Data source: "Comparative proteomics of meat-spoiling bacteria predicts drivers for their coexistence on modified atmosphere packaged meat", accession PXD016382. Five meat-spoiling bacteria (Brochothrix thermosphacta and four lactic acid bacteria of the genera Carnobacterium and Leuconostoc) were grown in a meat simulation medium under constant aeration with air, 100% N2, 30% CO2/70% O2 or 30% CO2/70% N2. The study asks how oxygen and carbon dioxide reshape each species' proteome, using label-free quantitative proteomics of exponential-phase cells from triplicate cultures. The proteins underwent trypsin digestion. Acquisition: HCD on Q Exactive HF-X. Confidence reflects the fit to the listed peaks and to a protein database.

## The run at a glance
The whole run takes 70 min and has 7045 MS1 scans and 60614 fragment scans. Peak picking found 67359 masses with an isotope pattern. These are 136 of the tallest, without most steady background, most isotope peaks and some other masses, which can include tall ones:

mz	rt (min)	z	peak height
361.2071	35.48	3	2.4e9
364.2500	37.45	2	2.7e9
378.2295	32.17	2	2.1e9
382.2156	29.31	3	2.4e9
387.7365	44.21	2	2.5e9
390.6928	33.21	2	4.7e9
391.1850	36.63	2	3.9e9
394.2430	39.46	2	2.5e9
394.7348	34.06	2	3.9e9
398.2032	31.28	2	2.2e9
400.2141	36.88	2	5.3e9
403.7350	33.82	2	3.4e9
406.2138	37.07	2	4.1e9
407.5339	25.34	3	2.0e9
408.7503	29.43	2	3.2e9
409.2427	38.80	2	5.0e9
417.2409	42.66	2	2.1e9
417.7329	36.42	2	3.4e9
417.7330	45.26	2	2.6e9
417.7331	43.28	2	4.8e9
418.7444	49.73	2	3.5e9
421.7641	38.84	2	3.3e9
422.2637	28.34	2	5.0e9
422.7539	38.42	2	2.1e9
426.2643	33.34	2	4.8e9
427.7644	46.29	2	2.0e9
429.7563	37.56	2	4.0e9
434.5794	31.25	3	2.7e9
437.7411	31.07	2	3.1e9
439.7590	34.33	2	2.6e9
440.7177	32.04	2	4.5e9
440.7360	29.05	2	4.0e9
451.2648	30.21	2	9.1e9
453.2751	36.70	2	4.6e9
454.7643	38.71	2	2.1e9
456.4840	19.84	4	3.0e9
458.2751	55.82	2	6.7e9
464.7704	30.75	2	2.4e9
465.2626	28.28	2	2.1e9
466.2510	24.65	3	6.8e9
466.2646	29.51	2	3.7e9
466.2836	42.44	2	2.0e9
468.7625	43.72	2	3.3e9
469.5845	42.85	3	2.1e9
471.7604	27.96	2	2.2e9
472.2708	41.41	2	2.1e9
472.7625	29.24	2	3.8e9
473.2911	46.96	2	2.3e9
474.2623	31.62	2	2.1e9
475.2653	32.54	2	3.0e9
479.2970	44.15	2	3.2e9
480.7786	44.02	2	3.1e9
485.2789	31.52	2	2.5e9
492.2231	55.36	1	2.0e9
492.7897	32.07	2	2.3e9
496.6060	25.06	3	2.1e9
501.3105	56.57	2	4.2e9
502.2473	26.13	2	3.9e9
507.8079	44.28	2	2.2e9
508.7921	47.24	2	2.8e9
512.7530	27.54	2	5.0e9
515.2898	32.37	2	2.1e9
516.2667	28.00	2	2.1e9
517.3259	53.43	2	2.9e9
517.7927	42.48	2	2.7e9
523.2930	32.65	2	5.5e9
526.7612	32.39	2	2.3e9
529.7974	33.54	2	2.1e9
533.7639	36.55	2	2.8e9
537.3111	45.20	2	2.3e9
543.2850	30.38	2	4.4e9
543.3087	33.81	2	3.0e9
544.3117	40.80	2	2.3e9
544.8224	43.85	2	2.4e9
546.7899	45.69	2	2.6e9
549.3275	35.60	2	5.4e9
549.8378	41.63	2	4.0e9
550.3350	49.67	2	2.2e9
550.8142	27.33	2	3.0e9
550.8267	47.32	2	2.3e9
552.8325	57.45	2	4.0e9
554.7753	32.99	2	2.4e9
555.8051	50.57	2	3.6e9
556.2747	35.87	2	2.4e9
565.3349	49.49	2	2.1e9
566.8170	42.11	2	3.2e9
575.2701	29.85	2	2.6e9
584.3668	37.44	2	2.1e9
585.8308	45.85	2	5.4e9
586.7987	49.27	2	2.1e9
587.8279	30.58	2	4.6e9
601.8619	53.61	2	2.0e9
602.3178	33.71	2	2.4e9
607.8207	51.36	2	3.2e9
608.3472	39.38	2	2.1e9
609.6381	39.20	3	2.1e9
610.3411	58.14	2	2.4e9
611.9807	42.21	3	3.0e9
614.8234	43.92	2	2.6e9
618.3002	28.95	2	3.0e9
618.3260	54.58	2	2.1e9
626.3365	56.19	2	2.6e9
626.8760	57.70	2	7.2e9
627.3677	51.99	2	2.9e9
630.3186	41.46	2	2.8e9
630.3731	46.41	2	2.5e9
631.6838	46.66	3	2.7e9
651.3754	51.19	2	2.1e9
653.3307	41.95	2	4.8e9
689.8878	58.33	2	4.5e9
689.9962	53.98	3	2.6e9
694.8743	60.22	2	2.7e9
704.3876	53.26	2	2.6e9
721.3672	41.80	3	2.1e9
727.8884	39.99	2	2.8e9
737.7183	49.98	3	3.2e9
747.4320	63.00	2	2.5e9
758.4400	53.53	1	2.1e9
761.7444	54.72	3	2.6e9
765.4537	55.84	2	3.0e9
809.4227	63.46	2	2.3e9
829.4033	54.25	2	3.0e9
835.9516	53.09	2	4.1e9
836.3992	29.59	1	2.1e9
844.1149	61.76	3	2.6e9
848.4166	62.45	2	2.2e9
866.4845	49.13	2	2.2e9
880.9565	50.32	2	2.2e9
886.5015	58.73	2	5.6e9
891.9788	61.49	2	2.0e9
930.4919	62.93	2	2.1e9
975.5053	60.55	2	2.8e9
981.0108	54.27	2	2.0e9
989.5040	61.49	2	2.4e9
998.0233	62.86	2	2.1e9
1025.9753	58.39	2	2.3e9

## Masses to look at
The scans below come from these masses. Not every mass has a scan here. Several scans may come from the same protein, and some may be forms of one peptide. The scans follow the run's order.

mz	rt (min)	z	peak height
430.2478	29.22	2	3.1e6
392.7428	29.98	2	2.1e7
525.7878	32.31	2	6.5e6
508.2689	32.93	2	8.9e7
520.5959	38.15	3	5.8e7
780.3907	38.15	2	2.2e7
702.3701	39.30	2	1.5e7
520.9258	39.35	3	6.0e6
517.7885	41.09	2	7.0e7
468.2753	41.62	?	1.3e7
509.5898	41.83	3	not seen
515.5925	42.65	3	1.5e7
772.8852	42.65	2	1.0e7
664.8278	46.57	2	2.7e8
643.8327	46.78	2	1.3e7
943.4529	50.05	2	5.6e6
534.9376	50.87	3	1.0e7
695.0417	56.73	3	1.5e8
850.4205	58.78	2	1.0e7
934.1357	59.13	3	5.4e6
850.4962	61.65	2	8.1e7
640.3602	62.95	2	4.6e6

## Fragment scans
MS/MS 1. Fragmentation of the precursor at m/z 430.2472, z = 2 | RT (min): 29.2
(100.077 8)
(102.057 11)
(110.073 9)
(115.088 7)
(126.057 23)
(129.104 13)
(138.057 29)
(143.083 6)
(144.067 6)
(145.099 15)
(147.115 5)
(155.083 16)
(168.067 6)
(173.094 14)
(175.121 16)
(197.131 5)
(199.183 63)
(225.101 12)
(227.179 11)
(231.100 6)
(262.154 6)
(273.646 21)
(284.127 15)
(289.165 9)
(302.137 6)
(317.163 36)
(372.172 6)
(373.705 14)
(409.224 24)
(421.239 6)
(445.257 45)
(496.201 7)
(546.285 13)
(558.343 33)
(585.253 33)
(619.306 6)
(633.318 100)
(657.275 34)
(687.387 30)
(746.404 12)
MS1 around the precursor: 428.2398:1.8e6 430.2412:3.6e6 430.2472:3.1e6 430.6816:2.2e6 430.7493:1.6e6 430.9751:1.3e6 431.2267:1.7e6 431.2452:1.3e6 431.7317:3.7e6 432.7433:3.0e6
Interpretation: LISHFSR [99%]
Protein: GntR family transcriptional regulator (C122C_1406, A0A9Q3XSM2)
Fragment assignments:
H immonium: 110.073
y1: 175.121
a2: 199.183
int(SH): 225.101
b2: 227.179
y2: 262.154
y4++: 273.646
y5++: 317.163
int(SHF): 372.172
y6++: 373.705
y3: 409.224
prec-H2O++: 421.239
y4: 546.285
y5: 633.318
y6: 746.404
Apparently also in the isolation window: ATELGVNR, charge 2, m/z 430.24; its peaks: b2 173.094, y2 289.165, b3 302.137, y4 445.257, y5 558.343, y6 687.387

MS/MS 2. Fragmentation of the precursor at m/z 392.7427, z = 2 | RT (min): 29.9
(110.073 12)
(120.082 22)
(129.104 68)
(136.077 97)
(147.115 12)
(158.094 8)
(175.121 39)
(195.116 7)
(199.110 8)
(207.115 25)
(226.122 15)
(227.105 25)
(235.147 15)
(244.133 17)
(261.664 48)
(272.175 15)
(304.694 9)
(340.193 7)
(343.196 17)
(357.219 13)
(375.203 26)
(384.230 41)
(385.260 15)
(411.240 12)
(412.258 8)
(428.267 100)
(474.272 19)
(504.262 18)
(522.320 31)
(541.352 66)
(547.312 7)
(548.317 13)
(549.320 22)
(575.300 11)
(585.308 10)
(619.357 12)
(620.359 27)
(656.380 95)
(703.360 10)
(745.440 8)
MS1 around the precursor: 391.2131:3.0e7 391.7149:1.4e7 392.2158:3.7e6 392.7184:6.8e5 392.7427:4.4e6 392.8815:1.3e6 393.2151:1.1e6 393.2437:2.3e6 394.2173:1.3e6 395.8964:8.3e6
Interpretation: KDLPGVR [98%]
Protein: Small ribosomal subunit protein uS12 (rpsL, A0A9Q3SXB5)
Fragment assignments:
y1-NH3: 158.094
y1: 175.121
b2-H2O: 226.122
b2-NH3: 227.105
b2: 244.133
b3-NH3: 340.193
b3: 357.219
prec-NH3++: 384.230
y4-NH3: 411.240
y4: 428.267
y5: 541.352
y6: 656.380

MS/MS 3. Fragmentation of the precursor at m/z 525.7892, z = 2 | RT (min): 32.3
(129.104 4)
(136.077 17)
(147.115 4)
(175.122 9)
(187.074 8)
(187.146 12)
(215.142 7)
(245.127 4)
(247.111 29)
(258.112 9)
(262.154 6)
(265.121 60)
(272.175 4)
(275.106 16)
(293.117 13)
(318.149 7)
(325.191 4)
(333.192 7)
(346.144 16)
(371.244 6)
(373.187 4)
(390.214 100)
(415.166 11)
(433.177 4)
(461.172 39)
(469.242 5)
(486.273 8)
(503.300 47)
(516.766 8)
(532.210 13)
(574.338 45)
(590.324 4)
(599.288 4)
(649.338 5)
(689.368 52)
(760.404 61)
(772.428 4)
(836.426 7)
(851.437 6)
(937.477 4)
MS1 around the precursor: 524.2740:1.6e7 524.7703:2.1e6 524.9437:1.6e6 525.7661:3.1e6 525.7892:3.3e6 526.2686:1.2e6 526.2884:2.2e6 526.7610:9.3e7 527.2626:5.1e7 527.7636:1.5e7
Interpretation: ITM(+15.99)VDSLQK [90%]
Protein: Ribosomal RNA small subunit methyltransferase G (rsmG, A0A9Q3SYU9)
Fragment assignments:
y1-H2O: 129.104
y1: 147.115
a2: 187.146
b2: 215.142
y8++: 469.242
y5: 590.324
y7-CH4SO: 772.428
y7: 836.426
y8: 937.477
Apparently also in the isolation window: EYADAIGASR, charge 2, m/z 526.76; its peaks: y1 175.122, y2 262.154, b2 293.117, y3 333.192, y4 390.214, y5 503.300, y6 574.338, y7 689.368, y8 760.404

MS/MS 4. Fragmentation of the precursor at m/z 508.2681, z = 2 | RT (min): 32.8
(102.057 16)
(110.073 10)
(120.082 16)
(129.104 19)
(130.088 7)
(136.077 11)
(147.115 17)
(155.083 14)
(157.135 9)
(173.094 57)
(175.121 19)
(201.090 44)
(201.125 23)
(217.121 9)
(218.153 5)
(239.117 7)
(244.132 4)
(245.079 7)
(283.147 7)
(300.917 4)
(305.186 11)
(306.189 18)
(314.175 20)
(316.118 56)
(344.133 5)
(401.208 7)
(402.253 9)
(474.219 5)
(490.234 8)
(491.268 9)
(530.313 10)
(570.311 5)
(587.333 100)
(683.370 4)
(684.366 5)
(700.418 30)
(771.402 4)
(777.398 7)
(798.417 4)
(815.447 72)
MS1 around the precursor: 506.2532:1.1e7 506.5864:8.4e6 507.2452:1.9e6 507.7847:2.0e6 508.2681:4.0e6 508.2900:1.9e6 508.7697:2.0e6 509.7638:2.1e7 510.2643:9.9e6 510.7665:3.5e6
Interpretation: AEDIGQNLR [99%]
Protein: Ribosomal RNA small subunit methyltransferase G (rsmG, A0A9Q3SYU9)
Fragment assignments:
E immonium: 102.057
a2: 173.094
y1: 175.121
b2: 201.090
int(ED): 245.079
b3: 316.118
y3: 402.253
y4: 530.313
y5-NH3: 570.311
y5: 587.333
y6: 700.418
y7-NH3: 798.417
y7: 815.447

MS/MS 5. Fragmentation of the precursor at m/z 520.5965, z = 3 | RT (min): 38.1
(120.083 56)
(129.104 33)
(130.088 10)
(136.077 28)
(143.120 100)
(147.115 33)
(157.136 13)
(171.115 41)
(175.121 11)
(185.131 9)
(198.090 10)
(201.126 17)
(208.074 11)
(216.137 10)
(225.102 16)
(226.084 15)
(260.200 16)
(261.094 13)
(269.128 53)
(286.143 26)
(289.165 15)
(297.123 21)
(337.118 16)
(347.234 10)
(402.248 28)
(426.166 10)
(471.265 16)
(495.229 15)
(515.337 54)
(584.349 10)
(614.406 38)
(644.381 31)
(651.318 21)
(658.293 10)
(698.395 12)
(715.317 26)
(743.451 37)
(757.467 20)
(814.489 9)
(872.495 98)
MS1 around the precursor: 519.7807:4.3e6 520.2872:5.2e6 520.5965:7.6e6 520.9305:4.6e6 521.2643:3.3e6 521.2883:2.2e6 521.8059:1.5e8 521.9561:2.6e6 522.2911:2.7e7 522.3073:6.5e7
Interpretation: SKSPALNFGYNSM(+15.99)K [99%]
Protein: Small ribosomal subunit protein uS12 (rpsL, A0A9Q3SXB5)
Fragment assignments:
F immonium: 120.083
y1-H2O: 129.104
y1-NH3: 130.088
Y immonium: 136.077
y1: 147.115
b2: 216.137
b3-NH3: 286.143
b5: 471.265
y4: 495.229
b6: 584.349
y6-CH4SO: 651.318
y5: 658.293
b7: 698.395
y6: 715.317

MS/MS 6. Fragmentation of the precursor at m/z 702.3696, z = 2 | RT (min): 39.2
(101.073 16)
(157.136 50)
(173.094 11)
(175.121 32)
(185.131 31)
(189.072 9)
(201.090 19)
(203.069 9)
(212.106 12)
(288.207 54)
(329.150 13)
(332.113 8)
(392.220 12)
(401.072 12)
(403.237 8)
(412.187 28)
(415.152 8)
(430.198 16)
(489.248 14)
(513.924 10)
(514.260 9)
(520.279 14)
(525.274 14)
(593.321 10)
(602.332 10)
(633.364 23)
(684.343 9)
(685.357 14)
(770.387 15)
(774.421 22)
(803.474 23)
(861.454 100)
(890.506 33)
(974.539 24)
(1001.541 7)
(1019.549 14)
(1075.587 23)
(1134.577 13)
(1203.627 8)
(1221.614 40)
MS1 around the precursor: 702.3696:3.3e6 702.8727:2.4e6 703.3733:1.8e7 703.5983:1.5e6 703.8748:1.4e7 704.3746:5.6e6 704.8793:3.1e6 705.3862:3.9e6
Interpretation: AEQTISATLANER [99%]
Protein: GntR family transcriptional regulator (C122C_1406, A0A9Q3XSM2)
Fragment assignments:
Q immonium: 101.073
int(LA-CO): 157.136
a2: 173.094
y1: 175.121
int(LA): 185.131
b2: 201.090
b3: 329.150
b4-H2O: 412.187
b4: 430.198
y4: 489.248
b5-H2O: 525.274
y11-H2O++: 593.321
y5: 602.332
y7: 774.421
y8: 861.454
y9: 974.539
y10: 1075.587

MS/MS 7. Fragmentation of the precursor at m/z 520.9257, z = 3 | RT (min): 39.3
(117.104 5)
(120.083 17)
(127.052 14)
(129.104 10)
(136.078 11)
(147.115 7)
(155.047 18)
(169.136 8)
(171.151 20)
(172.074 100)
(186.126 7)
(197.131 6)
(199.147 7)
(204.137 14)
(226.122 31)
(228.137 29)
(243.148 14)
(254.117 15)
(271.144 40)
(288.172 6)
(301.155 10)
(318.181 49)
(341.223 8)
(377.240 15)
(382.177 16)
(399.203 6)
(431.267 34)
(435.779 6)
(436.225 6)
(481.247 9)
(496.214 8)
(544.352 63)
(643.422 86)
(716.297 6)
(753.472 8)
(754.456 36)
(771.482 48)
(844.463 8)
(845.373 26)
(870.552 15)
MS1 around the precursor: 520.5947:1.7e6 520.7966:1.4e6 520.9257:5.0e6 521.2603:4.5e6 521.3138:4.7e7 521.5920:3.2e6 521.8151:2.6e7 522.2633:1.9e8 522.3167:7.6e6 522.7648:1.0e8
Interpretation: unidentified

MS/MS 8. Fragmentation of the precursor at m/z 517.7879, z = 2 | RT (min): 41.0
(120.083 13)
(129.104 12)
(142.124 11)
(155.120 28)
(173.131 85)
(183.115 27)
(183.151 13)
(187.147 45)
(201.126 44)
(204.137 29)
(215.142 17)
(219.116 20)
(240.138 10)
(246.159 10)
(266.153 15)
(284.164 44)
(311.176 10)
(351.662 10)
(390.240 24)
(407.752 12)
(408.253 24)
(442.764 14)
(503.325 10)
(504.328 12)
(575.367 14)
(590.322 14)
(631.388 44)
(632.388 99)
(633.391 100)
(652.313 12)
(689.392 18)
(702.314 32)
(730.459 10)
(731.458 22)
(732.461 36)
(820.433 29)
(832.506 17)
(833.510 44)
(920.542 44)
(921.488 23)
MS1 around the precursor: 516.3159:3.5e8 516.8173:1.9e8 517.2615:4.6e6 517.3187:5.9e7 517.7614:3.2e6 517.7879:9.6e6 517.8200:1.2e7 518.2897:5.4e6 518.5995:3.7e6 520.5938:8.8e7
Relative to scan 3, this peptide measures about 16.00 Da lighter. Recurring here: that scan's b2 and y5. Shifted by that mass: that scan's y7 to 820.433, y8 to 921.488.
Interpretation: ITMVDSLQK [90%]
Protein: Ribosomal RNA small subunit methyltransferase G (rsmG, A0A9Q3SYU9)
Fragment assignments:
y1-H2O: 129.104
a2: 187.147
b2: 215.142
y5: 590.322
y6: 689.392
y7: 820.433
y8: 921.488
Apparently also in the isolation window: LSTVGAISVGK, charge 2, m/z 516.32; its peaks: b2 201.126, y2 204.137, y4 390.240, y5 503.325, y7 631.388, y8 730.459

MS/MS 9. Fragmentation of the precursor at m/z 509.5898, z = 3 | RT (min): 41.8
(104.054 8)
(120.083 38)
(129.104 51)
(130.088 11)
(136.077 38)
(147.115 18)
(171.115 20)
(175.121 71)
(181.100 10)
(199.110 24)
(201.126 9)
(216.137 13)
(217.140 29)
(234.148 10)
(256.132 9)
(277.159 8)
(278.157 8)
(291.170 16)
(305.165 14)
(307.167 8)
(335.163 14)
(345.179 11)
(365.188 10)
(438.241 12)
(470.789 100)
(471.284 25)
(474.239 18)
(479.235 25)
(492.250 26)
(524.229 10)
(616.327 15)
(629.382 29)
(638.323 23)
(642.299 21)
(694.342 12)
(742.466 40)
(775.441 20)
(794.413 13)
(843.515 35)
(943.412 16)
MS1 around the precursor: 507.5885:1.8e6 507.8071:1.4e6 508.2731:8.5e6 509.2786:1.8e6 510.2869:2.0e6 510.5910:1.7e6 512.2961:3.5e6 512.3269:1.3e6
Interpretation: SKSPALN(-17.03)FGYNSMK [65%]
Protein: Small ribosomal subunit protein uS12 (rpsL, A0A9Q3SXB5), if the peptide is right
Fragment assignments:
M immonium: 104.054
F immonium: 120.083
y1-H2O: 129.104
y1-NH3: 130.088
Y immonium: 136.077
y1: 147.115
b2-NH3: 199.110
b2: 216.137
int(SPA): 256.132
y2: 278.157
y3: 365.188
y4: 479.235
y5: 642.299
y8: 943.412

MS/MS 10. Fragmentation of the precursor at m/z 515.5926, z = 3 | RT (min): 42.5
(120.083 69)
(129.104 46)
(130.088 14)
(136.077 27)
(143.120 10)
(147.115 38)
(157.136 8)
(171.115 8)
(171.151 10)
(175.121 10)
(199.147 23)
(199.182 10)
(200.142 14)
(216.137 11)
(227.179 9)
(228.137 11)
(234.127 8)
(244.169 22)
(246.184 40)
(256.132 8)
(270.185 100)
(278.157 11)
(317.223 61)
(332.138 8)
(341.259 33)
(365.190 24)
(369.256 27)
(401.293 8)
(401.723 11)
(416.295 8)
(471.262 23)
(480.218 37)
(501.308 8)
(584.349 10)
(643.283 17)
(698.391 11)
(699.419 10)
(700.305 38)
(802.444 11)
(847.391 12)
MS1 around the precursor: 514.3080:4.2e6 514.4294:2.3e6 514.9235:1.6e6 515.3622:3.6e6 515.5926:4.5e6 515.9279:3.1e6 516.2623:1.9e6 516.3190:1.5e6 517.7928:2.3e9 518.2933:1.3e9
Against scan 5, this peptide measures about 15.01 Da lighter. Recurring here: scan 5's b2, b5, b6, b7 and y1. Moved by the same mass: scan 5's y4 to 480.218, y5 to 643.283, y6 to 700.305.
Interpretation: SKSPALNFGYN(+0.98)SMK [99%]
Protein: Small ribosomal subunit protein uS12 (rpsL, A0A9Q3SXB5)
Fragment assignments:
F immonium: 120.083
y1-H2O: 129.104
y1-NH3: 130.088
Y immonium: 136.077
y1: 147.115
b2: 216.137
int(SPA): 256.132
y2: 278.157
y3: 365.190
b5: 471.262
y4: 480.218
b6: 584.349
y5: 643.283
b7: 698.391
y6: 700.305

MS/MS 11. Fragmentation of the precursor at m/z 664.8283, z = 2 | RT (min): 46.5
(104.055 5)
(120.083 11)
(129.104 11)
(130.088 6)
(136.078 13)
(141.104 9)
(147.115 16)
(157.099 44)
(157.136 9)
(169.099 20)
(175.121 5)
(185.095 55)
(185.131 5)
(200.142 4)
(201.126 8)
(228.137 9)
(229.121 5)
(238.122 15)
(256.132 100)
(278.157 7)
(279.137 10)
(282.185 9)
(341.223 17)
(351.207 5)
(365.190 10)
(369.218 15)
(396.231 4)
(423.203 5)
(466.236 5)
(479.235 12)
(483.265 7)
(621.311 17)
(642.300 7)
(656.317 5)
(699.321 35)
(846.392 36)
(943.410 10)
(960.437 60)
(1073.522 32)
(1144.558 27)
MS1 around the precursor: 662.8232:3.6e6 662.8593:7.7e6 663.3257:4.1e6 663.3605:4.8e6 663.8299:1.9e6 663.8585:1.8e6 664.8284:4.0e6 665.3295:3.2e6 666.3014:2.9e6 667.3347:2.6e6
Relative to scan 10, the neutral mass is about 216.11 Da lighter. Shared peaks include scan 10's y1, y2 and y3.
Interpretation: SPALNFGYNSMK [99%]
Protein: Small ribosomal subunit protein uS12 (rpsL, A0A9Q3SXB5)
Fragment assignments:
M immonium: 104.055
F immonium: 120.083
y1-H2O: 129.104
y1-NH3: 130.088
Y immonium: 136.078
int(PA-CO): 141.104
y1: 147.115
a2: 157.099
int(AL-CO): 157.136
int(PA): 169.099
b2: 185.095
int(AL): 185.131
a3: 228.137
b3-H2O: 238.122
b3: 256.132
y2: 278.157
int(PAL): 282.185
a4: 341.223
b4-H2O: 351.207
y3: 365.190
b4: 369.218
int(PALN): 396.231
b5-NH3: 466.236
y4: 479.235
b5: 483.265
y11++: 621.311
y5: 642.300
prec-NH3++: 656.317
y6: 699.321
y7: 846.392
y8-NH3: 943.410
y8: 960.437
y9: 1073.522
y10: 1144.558

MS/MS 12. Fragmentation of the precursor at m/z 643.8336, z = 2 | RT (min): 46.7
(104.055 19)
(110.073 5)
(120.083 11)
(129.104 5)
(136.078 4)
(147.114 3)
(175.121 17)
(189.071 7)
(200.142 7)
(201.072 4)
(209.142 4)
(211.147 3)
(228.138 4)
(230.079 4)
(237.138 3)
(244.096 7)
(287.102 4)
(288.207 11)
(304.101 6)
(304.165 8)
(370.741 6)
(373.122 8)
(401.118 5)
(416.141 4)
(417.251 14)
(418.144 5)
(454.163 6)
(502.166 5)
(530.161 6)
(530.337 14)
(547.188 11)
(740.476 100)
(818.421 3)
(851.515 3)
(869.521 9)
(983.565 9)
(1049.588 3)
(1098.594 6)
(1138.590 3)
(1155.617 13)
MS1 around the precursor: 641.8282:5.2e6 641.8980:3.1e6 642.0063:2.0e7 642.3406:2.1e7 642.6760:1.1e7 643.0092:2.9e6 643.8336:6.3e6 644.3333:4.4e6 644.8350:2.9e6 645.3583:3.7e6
Interpretation: MGDNEPILLER [99%]
Protein: GntR family transcriptional regulator (C122C_1406, A0A9Q3XSM2)
Fragment assignments:
M immonium: 104.055
y1: 175.121
b2: 189.071
int(PI): 211.147
int(DN): 230.079
int(NE): 244.096
int(GDN): 287.102
b3: 304.101
y2: 304.165
y6++: 370.741
b4-NH3: 401.118
y3: 417.251
b4: 418.144
b5-NH3: 530.161
y4: 530.337
b5: 547.188
y6: 740.476
y7-H2O: 851.515
y7: 869.521
y8: 983.565
y9: 1098.594
y10-NH3: 1138.590
y10: 1155.617

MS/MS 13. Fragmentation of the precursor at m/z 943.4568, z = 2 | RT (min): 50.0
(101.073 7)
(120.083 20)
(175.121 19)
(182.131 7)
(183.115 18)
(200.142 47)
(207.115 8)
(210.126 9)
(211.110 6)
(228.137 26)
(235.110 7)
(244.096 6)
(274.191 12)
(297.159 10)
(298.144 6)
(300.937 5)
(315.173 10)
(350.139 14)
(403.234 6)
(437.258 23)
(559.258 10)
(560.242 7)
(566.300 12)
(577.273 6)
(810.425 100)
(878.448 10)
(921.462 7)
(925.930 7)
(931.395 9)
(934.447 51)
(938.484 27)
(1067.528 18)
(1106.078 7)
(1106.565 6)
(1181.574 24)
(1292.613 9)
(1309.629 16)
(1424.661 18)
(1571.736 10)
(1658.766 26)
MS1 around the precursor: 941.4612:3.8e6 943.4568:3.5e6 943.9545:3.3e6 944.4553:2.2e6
Interpretation: QVSFDQNEQPFEYVR [99%]
Protein: GntR family transcriptional regulator (C122C_1406, A0A9Q3XSM2)
Fragment assignments:
a1: 101.073
F immonium: 120.083
y1: 175.121
a2: 200.142
int(SF-CO): 207.115
b2-H2O: 210.126
b2-NH3: 211.110
b2: 228.137
int(SF): 235.110
int(DQ): 244.096
y2: 274.191
b3-H2O: 297.159
b3-NH3: 298.144
b3: 315.173
int(SFD): 350.139
y3: 437.258
b5-H2O: 559.258
b5-NH3: 560.242
y4: 566.300
b5: 577.273
y6: 810.425
y7-NH3: 921.462
b8-NH3: 931.395
prec-H2O++: 934.447
y7: 938.484
y8: 1067.528
y9: 1181.574
y10-NH3: 1292.613
y10: 1309.629
y11: 1424.661
y12: 1571.736
y13: 1658.766

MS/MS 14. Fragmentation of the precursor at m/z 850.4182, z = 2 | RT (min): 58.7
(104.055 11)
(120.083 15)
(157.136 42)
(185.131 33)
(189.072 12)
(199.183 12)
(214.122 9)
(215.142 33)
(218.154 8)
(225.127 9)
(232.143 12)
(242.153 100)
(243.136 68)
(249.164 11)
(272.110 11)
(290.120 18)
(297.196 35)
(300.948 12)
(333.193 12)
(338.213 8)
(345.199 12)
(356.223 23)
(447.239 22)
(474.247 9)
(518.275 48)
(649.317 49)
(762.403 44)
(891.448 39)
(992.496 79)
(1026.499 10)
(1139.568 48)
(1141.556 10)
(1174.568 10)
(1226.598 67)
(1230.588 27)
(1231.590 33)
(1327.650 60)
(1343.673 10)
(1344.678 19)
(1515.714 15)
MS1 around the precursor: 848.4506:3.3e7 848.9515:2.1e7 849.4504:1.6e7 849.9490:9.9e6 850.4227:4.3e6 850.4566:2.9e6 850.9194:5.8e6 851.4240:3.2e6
Interpretation: ALGMTSFTELMANTGR [99%]
Protein: GntR family transcriptional regulator (C122C_1406, A0A9Q3XSM2)
Fragment assignments:
M immonium: 104.055
F immonium: 120.083
a2: 157.136
b2: 185.131
int(GM): 189.072
int(EL-CO): 215.142
int(EL-H2O): 225.127
y2: 232.143
b3: 242.153
int(EL): 243.136
int(GMT-H2O): 272.110
int(GMT): 290.120
y3: 333.193
y4: 447.239
b5: 474.247
y5: 518.275
y6: 649.317
y7: 762.403
y8: 891.448
y9: 992.496
y10: 1139.568
y11: 1226.598
y12: 1327.650
y14: 1515.714

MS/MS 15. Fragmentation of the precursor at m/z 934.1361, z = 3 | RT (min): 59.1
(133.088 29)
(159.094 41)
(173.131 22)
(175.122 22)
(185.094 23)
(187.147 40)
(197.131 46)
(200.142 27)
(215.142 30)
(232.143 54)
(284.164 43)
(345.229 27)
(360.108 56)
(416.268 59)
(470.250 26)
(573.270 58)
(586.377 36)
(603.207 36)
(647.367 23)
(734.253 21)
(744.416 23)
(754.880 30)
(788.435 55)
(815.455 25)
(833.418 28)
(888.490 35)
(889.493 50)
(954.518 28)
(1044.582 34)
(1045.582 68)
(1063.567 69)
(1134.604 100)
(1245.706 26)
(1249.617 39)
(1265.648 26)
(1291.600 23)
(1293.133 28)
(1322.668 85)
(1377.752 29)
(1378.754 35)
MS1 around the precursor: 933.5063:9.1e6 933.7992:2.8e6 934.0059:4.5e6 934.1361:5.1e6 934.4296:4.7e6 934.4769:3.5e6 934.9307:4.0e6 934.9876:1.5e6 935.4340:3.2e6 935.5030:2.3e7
Interpretation: ITSPSASEIMHLQLADDDDILVMER isolated at M+1 [60%]
Protein: GntR family transcriptional regulator (C122C_1406, A0A9Q3XSM2), if the peptide is right
Fragment assignments:
y1: 175.122
a2: 187.147
b2-H2O: 197.131
b2: 215.142
b3-H2O: 284.164
y5: 647.367
y22+++: 833.418
y22++: 1249.617
y11: 1291.600
y23++: 1293.133

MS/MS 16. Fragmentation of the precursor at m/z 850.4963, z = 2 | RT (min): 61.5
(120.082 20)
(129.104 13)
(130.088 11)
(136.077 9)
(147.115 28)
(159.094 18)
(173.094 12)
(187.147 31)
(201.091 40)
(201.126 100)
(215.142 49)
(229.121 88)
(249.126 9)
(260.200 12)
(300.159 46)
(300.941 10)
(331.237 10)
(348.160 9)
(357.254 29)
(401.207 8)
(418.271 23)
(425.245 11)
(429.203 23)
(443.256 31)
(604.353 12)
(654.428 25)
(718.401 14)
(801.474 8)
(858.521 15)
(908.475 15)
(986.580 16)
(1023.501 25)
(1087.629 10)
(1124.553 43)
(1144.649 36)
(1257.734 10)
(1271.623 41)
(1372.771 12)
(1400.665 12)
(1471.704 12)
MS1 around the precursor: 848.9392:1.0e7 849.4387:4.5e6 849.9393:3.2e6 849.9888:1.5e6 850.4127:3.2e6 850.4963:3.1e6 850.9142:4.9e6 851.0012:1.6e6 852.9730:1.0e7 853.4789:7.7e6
Interpretation: TLIDIGTGAGFPSLPLK [99%]
Protein: Ribosomal RNA small subunit methyltransferase G (rsmG, A0A9Q3SYU9)
Fragment assignments:
F immonium: 120.082
y1-H2O: 129.104
y1-NH3: 130.088
y1: 147.115
a2: 187.147
b2: 215.142
y2: 260.200
y3: 357.254
b4-H2O: 425.245
b4: 443.256
y6: 654.428
y8: 858.521
y10: 986.580
y11: 1087.629
y12: 1144.649
y13: 1257.734
y14: 1372.771

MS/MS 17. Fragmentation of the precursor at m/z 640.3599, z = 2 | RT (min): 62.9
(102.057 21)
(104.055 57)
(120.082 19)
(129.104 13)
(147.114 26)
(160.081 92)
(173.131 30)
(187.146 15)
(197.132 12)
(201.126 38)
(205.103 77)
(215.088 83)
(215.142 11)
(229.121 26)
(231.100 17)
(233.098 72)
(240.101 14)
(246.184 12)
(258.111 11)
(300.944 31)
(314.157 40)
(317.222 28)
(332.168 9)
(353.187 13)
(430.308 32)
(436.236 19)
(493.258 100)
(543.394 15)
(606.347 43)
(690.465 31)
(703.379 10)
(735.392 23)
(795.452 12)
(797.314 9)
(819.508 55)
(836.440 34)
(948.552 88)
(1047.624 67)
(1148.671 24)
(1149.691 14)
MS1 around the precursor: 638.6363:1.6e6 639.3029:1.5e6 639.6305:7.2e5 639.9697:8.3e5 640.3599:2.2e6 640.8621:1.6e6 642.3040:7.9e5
Interpretation: MTVEEFILAVK [99%]
Protein: Ribosomal RNA small subunit methyltransferase G (rsmG, A0A9Q3SYU9)
Fragment assignments:
E immonium: 102.057
M immonium: 104.055
F immonium: 120.082
y1-H2O: 129.104
y1: 147.114
int(TV-CO): 173.131
int(TV): 201.126
a2: 205.103
b2-H2O: 215.088
int(VE): 229.121
b2: 233.098
y2: 246.184
b3-H2O: 314.157
y3: 317.222
b3: 332.168
y4: 430.308
y5: 543.394
y6: 690.465
y7: 819.508
y8: 948.552
y9: 1047.624
y10: 1148.671

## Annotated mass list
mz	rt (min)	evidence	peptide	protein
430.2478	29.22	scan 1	LISHFSR	GntR family transcriptional regulator (A0A9Q3XSM2)
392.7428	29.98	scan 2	KDLPGVR	rpsL
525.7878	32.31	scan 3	ITM(+15.99)VDSLQK	rsmG
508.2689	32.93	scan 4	AEDIGQNLR	rsmG
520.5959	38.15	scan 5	SKSPALNFGYNSM(+15.99)K	rpsL
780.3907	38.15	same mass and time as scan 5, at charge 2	SKSPALNFGYNSM(+15.99)K	rpsL
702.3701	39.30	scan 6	AEQTISATLANER	GntR family transcriptional regulator (A0A9Q3XSM2)
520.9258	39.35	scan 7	no label	-
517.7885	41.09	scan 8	ITMVDSLQK	rsmG
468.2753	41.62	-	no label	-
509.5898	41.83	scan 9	SKSPALN(-17.03)FGYNSMK (uncertain)	rpsL, if the peptide is right
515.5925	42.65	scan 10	SKSPALNFGYN(+0.98)SMK	rpsL
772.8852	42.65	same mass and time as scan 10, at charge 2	SKSPALNFGYN(+0.98)SMK	rpsL
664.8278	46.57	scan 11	SPALNFGYNSMK	rpsL
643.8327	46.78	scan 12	MGDNEPILLER	GntR family transcriptional regulator (A0A9Q3XSM2)
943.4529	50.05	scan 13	QVSFDQNEQPFEYVR	GntR family transcriptional regulator (A0A9Q3XSM2)
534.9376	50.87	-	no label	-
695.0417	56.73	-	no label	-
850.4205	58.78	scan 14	ALGMTSFTELMANTGR	GntR family transcriptional regulator (A0A9Q3XSM2)
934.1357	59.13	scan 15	ITSPSASEIMHLQLADDDDILVMER isolated at M+1 (uncertain)	GntR family transcriptional regulator (A0A9Q3XSM2), if the peptide is right
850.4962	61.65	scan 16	TLIDIGTGAGFPSLPLK	rsmG
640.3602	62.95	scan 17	MTVEEFILAVK	rsmG

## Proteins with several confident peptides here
- Scans 1, 6, 12, 13 and 14: 5 peptides of GntR family transcriptional regulator (C122C_1406, A0A9Q3XSM2). These scans cover residues 80-95, 133-143, 150-156, 177-189 and 207-221 of its 235 residues. Scan 15 may belong here too.
- Scans 2, 5, 10 and 11: 3 peptides of Small ribosomal subunit protein uS12 (rpsL, A0A9Q3SXB5). These scans cover residues 19-32 and 101-107 of its 137 residues. Scan 9 may belong here too.
- Scans 3, 4, 8, 16 and 17: 4 peptides of Ribosomal RNA small subunit methyltransferase G (rsmG, A0A9Q3SYU9). These scans cover residues 1-11, 74-90, 98-106 and 130-138 of its 239 residues.